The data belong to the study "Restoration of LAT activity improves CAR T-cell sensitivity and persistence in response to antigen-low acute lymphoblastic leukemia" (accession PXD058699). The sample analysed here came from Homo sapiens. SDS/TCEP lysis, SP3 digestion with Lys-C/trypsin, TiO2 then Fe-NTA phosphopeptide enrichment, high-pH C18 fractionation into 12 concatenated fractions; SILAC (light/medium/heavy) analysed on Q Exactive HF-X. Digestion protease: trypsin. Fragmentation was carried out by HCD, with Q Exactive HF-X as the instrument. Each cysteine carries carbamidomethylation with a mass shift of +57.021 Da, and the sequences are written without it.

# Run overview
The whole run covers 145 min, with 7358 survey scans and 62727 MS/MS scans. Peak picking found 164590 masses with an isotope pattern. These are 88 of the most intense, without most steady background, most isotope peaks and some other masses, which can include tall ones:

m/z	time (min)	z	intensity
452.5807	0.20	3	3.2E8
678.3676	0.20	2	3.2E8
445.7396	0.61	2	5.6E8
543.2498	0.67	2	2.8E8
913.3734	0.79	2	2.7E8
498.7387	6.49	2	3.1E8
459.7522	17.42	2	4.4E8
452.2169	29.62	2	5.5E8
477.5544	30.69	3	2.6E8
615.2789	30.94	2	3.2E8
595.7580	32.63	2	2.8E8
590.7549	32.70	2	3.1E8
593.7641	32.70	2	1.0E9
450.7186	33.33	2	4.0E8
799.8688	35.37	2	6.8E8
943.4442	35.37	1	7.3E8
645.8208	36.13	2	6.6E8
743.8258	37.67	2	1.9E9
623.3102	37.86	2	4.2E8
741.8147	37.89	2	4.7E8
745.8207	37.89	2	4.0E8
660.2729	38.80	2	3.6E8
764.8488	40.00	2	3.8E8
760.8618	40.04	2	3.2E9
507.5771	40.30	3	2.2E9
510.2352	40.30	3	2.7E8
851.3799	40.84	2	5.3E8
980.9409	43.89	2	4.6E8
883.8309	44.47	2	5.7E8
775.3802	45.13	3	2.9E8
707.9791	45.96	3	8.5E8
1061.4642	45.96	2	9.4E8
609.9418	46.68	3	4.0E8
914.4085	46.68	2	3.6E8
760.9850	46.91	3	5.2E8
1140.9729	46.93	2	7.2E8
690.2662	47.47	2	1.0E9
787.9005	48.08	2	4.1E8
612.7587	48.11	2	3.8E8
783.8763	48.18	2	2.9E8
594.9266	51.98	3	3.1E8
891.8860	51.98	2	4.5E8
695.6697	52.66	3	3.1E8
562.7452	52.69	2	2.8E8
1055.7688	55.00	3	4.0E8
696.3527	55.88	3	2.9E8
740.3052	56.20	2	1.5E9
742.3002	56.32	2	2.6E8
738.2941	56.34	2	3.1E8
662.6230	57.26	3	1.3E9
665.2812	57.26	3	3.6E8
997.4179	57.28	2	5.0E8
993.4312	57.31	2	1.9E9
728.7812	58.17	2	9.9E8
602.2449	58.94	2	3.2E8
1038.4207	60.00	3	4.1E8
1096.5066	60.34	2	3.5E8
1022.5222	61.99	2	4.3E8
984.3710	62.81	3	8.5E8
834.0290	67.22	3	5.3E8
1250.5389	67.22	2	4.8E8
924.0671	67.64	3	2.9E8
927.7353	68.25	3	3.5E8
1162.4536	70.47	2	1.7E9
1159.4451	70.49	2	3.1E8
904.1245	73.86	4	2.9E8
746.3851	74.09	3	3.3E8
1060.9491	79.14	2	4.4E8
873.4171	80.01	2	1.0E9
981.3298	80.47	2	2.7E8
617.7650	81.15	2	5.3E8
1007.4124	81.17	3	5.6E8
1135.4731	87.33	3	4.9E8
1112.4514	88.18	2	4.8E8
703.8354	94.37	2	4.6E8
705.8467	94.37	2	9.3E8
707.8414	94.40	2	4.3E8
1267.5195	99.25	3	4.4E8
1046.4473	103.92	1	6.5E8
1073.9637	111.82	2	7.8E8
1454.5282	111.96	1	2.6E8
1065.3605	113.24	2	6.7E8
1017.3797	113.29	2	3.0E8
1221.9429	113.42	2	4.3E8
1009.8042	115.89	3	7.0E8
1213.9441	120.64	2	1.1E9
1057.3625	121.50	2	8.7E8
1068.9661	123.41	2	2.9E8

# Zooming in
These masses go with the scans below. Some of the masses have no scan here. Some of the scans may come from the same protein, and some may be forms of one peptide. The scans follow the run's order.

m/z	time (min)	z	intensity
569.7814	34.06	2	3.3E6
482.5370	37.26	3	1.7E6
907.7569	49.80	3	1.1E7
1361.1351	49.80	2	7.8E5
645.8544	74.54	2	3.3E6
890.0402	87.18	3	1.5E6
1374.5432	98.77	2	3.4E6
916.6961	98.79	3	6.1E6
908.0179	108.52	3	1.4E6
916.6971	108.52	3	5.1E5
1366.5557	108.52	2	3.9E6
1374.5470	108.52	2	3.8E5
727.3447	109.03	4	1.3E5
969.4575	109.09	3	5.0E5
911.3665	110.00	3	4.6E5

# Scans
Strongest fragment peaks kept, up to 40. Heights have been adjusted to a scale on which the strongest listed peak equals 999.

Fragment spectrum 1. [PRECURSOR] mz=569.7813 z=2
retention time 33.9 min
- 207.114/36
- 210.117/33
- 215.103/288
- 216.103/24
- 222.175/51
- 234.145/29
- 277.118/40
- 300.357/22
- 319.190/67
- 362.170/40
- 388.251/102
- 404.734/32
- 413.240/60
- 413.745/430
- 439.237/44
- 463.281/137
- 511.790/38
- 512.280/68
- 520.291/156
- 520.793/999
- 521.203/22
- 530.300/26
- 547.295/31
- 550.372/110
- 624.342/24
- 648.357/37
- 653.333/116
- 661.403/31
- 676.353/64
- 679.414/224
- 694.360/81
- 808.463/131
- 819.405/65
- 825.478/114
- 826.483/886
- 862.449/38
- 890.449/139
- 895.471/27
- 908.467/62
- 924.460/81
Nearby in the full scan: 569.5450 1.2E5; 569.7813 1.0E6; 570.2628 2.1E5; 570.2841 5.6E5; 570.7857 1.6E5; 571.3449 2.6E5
Explained peaks: 215.103 b(2) | 222.175 y(2) | 277.118 internal FE | 362.170 b(3) | 388.251 y(4)-H3PO4 | 413.745 y(7)-H3PO4^2 | 439.237 internal FER[+6.0201] | 463.281 y(8)-H3PO4^2 | 520.793 precursor-H3PO4^2 | 550.372 y(5)-H3PO4 | 648.357 y(5) | 653.333 b(5) | 679.414 y(6)-H3PO4 | 819.405 b(7)-H3PO4 | 826.483 y(7)-H3PO4 | 890.449 b(8)-H3PO4 | 924.460 y(7)
Putative IDs:
#1 DVFER[+6.0201]PS[+79.9663]AK[+4.0251] (0.99)
Source protein: Microfibrillar-associated protein 1 (MFAP1, P55081)

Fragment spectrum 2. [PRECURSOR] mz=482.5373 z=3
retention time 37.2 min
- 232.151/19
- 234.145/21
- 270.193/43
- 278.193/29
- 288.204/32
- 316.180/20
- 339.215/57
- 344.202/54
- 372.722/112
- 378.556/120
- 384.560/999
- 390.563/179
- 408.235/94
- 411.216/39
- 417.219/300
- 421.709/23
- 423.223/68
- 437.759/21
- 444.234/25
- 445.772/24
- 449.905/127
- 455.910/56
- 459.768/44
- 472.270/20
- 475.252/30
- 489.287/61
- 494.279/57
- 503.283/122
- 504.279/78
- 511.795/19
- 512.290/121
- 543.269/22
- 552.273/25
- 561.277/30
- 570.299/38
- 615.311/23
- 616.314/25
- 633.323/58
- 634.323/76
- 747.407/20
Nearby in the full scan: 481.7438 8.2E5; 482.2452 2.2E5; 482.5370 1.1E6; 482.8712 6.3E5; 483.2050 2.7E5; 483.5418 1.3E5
Explained peaks: 234.145 y(2) | 270.193 b(2) | 316.180 y(6)-H3PO4^2 | 339.215 b(3)-H3PO4 | 372.722 y(7)-H3PO4^2 | 421.709 y(7)^2 | 475.252 y(5)-H3PO4
Putative IDs:
#1 RLS[+79.9663]S[+79.9663]LRAS[+79.9663]TSK (0.55)
#2 RLS[+79.9663]S[+79.9663]LRAST[+79.9663]SK (0.20)
#3 RLS[+79.9663]S[+79.9663]LRASTS[+79.9663]K (0.10)
Source protein: Small ribosomal subunit protein eS6 (RPS6, P62753)

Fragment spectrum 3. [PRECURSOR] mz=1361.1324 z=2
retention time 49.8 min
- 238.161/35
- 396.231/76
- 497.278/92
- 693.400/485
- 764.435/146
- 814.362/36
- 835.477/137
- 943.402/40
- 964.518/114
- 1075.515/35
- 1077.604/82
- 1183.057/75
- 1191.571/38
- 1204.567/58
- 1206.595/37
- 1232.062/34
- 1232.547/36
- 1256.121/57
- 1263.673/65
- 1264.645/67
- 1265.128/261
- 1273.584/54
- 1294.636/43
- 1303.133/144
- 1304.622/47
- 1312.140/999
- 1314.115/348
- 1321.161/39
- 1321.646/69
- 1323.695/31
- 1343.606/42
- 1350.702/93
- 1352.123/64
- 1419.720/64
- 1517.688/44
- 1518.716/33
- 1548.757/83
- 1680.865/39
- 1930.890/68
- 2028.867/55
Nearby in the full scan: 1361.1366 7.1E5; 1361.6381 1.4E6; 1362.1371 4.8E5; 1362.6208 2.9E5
Explained peaks: 238.161 y(2) | 396.231 y(4) | 497.278 y(5) | 693.400 y(7) | 764.435 y(8) | 814.362 b(7) | 835.477 y(9) | 943.402 b(8) | 964.518 y(10) | 1075.515 b(9) | 1077.604 y(11) | 1191.571 y(23)-H3PO4^2 | 1204.567 b(10) | 1263.673 y(13) | 1273.584 b(11)-H3PO4 | 1312.140 precursor-H3PO4^2 | 1350.702 y(14) | 1352.123 precursor-H2O^2 | 1419.720 y(15)-H3PO4 | 1517.688 y(15) | 1548.757 y(16)-H3PO4 | 1930.890 b(18)-H3PO4 | 2028.867 b(18)
Putative IDs:
#1 IQQGEEEEK[+4.0251]ES[+79.9663]SGEIEAAPVTGTGR[+6.0201] (0.95)
Source protein: HEAT repeat-containing protein 6 (HEATR6, Q6AI08)

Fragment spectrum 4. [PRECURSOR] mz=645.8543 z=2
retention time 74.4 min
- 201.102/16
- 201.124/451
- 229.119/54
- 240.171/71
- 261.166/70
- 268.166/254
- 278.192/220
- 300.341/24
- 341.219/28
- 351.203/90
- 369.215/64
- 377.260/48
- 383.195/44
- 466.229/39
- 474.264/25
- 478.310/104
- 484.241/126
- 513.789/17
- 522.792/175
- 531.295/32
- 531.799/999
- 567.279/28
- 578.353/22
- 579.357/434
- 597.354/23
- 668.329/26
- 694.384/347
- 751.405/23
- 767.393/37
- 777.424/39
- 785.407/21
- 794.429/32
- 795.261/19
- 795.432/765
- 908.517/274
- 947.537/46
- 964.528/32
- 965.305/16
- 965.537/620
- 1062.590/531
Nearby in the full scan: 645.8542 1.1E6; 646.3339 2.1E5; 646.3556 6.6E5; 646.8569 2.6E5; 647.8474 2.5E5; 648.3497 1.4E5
Explained peaks: 201.124 a(2) | 229.119 b(2) | 261.166 y(2)-NH3 | 268.166 internal IPG | 278.192 y(2) | 369.215 internal PGLT | 377.260 y(3) | 383.195 b(4) | 474.264 y(9)-H2O^2 | 478.310 y(4) | 484.241 internal PGLTD | 522.792 y(10)-H2O^2 | 531.799 y(10)^2 | 579.357 y(5) | 694.384 y(6) | 777.424 y(7)-H2O | 795.432 y(7) | 908.517 y(8) | 965.537 y(9) | 1062.590 y(10)
Putative IDs:
#1 DIPGLTDTTVPR[+6.0201] (0.99)
Source protein: Small ribosomal subunit protein eS6 (RPS6, P62753)

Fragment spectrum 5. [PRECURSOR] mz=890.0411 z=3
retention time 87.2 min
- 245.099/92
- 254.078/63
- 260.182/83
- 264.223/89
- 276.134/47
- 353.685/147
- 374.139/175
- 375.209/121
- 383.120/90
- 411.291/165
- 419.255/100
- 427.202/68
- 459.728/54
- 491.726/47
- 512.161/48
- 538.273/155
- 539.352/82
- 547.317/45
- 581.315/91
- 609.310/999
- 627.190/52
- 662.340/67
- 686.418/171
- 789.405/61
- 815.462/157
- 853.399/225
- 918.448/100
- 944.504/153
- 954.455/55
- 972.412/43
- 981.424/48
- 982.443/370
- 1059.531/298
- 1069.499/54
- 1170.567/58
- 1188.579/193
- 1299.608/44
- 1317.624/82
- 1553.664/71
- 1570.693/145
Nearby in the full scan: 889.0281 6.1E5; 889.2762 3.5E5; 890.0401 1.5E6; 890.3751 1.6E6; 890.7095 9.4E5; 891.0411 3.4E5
Explained peaks: 260.182 b(2) | 264.223 y(2) | 276.134 internal FQ | 353.685 b(6)^2 | 374.139 internal PM[+15.9949]E | 375.209 b(3) | 411.291 y(3) | 427.202 b(7)^2 | 491.726 b(8)^2 | 538.273 b(4) | 539.352 y(4) | 581.315 a(5) | 609.310 b(5) | 686.418 y(5) | 789.405 b(7)-CH4SO | 815.462 y(6) | 853.399 b(7) | 918.448 b(8)-CH4SO | 944.504 y(7) | 981.424 y(16)-H3PO4^2 | 982.443 b(8) | 1059.531 y(8) | 1170.567 y(9)-H2O | 1188.579 y(9) | 1299.608 y(10)-H2O | 1317.624 y(10)
Putative IDs:
#1 R[+6.0201]PDYAPM[+15.9949]ESS[+79.9663]DEEDEEFQFIK[+4.0251] (0.50)
#2 R[+6.0201]PDYAPM[+15.9949]ES[+79.9663]SDEEDEEFQFIK[+4.0251] (0.50)
Source protein: Microfibrillar-associated protein 1 (MFAP1, P55081)

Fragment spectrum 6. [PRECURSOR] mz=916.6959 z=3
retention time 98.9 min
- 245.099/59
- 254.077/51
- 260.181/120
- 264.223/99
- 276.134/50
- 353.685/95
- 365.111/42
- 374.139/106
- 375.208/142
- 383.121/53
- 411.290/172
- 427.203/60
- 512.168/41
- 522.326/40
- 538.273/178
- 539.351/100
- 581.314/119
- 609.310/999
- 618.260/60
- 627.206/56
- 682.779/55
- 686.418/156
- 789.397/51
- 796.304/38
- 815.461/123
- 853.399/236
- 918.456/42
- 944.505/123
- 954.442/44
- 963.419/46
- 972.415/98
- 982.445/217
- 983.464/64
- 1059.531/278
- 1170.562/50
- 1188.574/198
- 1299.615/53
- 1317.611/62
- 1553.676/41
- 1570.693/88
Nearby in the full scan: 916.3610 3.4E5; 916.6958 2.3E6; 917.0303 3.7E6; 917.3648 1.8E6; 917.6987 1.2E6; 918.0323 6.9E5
Explained peaks: 260.181 b(2) | 264.223 y(2) | 276.134 internal FQ | 353.685 b(6)^2 | 374.139 internal PM[+15.9949]E | 375.208 b(3) | 411.290 y(3) | 427.203 b(7)^2 | 522.326 y(4)-NH3 | 538.273 b(4) | 539.351 y(4) | 581.314 a(5) | 609.310 b(5) | 686.418 y(5) | 789.397 b(7)-CH4SO | 815.461 y(6) | 853.399 b(7) | 944.505 y(7) | 954.442 a(8) | 982.445 b(8) | 1059.531 y(8) | 1170.562 y(9)-H2O | 1188.574 y(9) | 1299.615 y(10)-H2O | 1317.611 y(10)
Putative IDs:
#1 R[+6.0201]PDYAPM[+15.9949]ES[+79.9663]S[+79.9663]DEEDEEFQFIK[+4.0251] (0.99)
Source protein: Microfibrillar-associated protein 1 (MFAP1, P55081)

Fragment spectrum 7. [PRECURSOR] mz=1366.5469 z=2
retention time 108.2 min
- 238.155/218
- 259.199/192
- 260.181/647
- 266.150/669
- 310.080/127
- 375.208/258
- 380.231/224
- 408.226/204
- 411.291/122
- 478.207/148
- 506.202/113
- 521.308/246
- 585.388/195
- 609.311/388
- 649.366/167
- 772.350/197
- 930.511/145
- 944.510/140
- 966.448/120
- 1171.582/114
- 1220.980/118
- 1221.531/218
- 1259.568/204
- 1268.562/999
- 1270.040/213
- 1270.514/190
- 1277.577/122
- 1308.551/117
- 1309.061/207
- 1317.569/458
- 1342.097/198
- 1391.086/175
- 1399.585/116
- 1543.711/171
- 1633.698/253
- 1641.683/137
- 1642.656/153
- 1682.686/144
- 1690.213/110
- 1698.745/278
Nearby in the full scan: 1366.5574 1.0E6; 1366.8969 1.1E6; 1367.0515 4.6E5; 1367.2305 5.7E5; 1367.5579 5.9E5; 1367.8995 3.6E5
Compared with scan 6, this peptide measures about 15.99 Da lighter. The peaks in common include scan 6's b(2), b(3), b(5), y(3) and y(7). Moved by the same mass: scan 6's b(8) to 966.448.
Explained peaks: 260.181 b(2) | 375.208 b(3) | 411.291 y(3) | 609.311 b(5) | 944.510 y(7) | 966.448 b(8) | 1317.569 precursor-H3PO4^2
Putative IDs:
#1 R[+6.0201]PDYAPMES[+79.9663]S[+79.9663]DEEDEEFQFIK[+4.0251] (0.85)
Source protein: Microfibrillar-associated protein 1 (MFAP1, P55081)

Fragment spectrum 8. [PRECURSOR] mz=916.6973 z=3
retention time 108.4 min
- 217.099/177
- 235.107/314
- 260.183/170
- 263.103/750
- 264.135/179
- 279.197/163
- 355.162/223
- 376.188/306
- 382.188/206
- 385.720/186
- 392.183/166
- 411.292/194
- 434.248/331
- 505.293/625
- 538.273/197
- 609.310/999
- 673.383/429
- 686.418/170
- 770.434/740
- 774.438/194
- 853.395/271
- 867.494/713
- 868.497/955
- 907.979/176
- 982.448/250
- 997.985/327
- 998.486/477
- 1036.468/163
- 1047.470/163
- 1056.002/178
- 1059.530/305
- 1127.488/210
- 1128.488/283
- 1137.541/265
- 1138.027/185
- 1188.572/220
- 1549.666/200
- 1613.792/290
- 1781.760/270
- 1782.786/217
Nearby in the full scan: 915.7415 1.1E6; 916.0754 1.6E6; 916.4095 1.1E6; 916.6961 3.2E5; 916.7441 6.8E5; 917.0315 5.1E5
The same precursor as scan 6, but 10 min later. Shared peaks include that scan's b(4), b(5), b(7), b(8), y(3), y(5), y(8) and y(9).
Explained peaks: 260.183 b(2) | 411.292 y(3) | 538.273 b(4) | 609.310 b(5) | 686.418 y(5) | 853.395 b(7) | 982.448 b(8) | 1059.530 y(8) | 1188.572 y(9)
Putative IDs:
#1 R[+6.0201]PDYAPM[+15.9949]ES[+79.9663]S[+79.9663]DEEDEEFQFIK[+4.0251] (0.90)
Source protein: Microfibrillar-associated protein 1 (MFAP1, P55081)

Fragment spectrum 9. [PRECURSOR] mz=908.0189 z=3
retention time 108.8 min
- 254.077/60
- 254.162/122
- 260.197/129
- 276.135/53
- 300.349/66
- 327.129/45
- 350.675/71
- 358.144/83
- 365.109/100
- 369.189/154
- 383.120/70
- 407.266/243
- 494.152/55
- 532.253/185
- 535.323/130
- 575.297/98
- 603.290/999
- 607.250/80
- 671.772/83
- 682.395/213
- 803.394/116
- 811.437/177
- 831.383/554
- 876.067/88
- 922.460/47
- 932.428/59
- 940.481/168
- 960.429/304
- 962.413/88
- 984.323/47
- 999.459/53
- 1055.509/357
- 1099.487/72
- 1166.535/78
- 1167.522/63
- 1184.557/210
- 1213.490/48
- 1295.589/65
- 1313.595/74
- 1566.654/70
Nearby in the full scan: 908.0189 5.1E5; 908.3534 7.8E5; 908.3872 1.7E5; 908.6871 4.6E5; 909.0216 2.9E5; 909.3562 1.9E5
Explained peaks: 254.162 b(2) | 260.197 y(2) | 276.135 internal FQ | 350.675 b(6)^2 | 358.144 internal PME | 369.189 b(3) | 407.266 y(3) | 532.253 b(4) | 535.323 y(4) | 575.297 a(5) | 603.290 b(5) | 682.395 y(5) | 803.394 a(7) | 811.437 y(6) | 831.383 b(7) | 932.428 a(8) | 940.481 y(7) | 960.429 b(8) | 1055.509 y(8) | 1166.535 y(9)-H2O | 1167.522 y(9)-NH3 | 1184.557 y(9) | 1295.589 y(10)-H2O | 1313.595 y(10)
Putative IDs:
#1 RPDYAPMES[+79.9663]S[+79.9663]DEEDEEFQFIK (0.99)
Source protein: Microfibrillar-associated protein 1 (MFAP1, P55081)

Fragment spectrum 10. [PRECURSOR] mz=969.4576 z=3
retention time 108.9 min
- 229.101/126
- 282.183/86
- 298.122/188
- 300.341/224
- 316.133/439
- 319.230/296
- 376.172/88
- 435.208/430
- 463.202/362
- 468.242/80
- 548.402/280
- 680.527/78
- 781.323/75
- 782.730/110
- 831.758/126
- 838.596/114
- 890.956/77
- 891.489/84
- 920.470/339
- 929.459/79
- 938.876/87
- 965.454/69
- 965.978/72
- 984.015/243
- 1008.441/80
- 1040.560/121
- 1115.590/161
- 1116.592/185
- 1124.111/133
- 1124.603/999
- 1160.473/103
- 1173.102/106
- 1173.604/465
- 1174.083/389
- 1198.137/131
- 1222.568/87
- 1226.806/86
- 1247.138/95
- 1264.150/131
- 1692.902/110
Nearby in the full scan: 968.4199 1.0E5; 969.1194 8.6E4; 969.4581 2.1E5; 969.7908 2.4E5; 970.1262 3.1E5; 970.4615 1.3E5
Explained peaks: 282.183 internal PAL | 298.122 b(3)-H2O | 316.133 b(3) | 319.230 y(3) | 376.172 internal PMF | 435.208 a(4) | 463.202 b(4) | 548.402 y(5) | 680.527 y(6) | 838.596 y(8) | 1173.604 y(22)-H3PO4^2 | 1222.568 y(22)^2 | 1226.806 y(11) | 1247.138 y(23)-H3PO4^2
Putative IDs:
#1 SPMFPALGEAS[+79.9663]S[+79.9663]DDDLFQSAK[+4.0251]PK[+4.0251]PAK[+4.0251] (0.85)
Source protein: WASH complex subunit 2A (WASHC2A, Q641Q2) (or a close relative)

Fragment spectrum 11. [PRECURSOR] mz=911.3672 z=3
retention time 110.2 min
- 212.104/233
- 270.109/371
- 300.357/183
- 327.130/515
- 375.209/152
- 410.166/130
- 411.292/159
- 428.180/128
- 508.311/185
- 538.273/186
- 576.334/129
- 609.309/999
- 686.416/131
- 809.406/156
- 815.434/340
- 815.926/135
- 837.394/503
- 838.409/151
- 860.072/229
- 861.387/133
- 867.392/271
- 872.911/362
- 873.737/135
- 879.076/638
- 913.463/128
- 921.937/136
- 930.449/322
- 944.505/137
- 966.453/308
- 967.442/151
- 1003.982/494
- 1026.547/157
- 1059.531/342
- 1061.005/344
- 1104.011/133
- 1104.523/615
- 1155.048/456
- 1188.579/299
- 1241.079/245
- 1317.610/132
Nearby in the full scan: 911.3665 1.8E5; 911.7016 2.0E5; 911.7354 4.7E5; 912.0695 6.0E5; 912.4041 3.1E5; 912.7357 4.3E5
Same neutral mass as scan 7, in a different charge state, but 2 min later. The peaks in common include scan 7's b(3), b(5), b(8), y(3) and y(7).
Explained peaks: 375.209 b(3) | 411.292 y(3) | 538.273 b(4) | 609.309 b(5) | 686.416 y(5) | 809.406 a(7) | 837.394 b(7) | 944.505 y(7) | 966.453 b(8) | 1059.531 y(8) | 1188.579 y(9) | 1317.610 y(10)
Putative IDs:
#1 R[+6.0201]PDYAPMES[+79.9663]S[+79.9663]DEEDEEFQFIK[+4.0251] (0.99)
Source protein: Microfibrillar-associated protein 1 (MFAP1, P55081)

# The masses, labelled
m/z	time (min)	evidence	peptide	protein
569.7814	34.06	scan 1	DVFER[+6.0201]PS[+79.9663]AK[+4.0251]	MFAP1
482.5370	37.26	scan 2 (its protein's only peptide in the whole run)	RLS[+79.9663]S[+79.9663]LRAS[+79.9663]TSK (site uncertain)	RPS6 (rests on one peptide)
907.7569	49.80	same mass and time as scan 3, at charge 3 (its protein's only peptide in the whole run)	IQQGEEEEK[+4.0251]ES[+79.9663]SGEIEAAPVTGTGR[+6.0201]	HEATR6 (rests on one peptide)
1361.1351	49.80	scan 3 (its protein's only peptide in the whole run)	IQQGEEEEK[+4.0251]ES[+79.9663]SGEIEAAPVTGTGR[+6.0201]	HEATR6 (rests on one peptide)
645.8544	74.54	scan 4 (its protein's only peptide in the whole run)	DIPGLTDTTVPR[+6.0201]	RPS6 (rests on one peptide)
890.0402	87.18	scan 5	R[+6.0201]PDYAPM[+15.9949]ESS[+79.9663]DEEDEEFQFIK[+4.0251] (site uncertain)	MFAP1
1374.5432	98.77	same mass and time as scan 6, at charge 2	R[+6.0201]PDYAPM[+15.9949]ES[+79.9663]S[+79.9663]DEEDEEFQFIK[+4.0251]	MFAP1
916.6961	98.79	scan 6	R[+6.0201]PDYAPM[+15.9949]ES[+79.9663]S[+79.9663]DEEDEEFQFIK[+4.0251]	MFAP1
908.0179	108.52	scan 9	RPDYAPMES[+79.9663]S[+79.9663]DEEDEEFQFIK	MFAP1
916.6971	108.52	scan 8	R[+6.0201]PDYAPM[+15.9949]ES[+79.9663]S[+79.9663]DEEDEEFQFIK[+4.0251]	MFAP1
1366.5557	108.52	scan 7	R[+6.0201]PDYAPMES[+79.9663]S[+79.9663]DEEDEEFQFIK[+4.0251]	MFAP1
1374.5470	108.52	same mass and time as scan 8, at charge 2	R[+6.0201]PDYAPM[+15.9949]ES[+79.9663]S[+79.9663]DEEDEEFQFIK[+4.0251]	MFAP1
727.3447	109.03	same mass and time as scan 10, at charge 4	SPMFPALGEAS[+79.9663]S[+79.9663]DDDLFQSAK[+4.0251]PK[+4.0251]PAK[+4.0251]	WASHC2A (or a close relative)
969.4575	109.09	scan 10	SPMFPALGEAS[+79.9663]S[+79.9663]DDDLFQSAK[+4.0251]PK[+4.0251]PAK[+4.0251]	WASHC2A (or a close relative)
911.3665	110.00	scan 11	R[+6.0201]PDYAPMES[+79.9663]S[+79.9663]DEEDEEFQFIK[+4.0251]	MFAP1

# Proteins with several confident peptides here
- Scans 1, 5, 6, 7, 8, 9 and 11: 2 peptides of Microfibrillar-associated protein 1 (MFAP1, P55081). These scans cover residues 44-64 and 426-434 of its 439 residues.
- Scans 2 and 4: 2 peptides of Small ribosomal subunit protein eS6 (RPS6, P62753). These scans cover residues 120-131 and 233-243 of its 249 residues.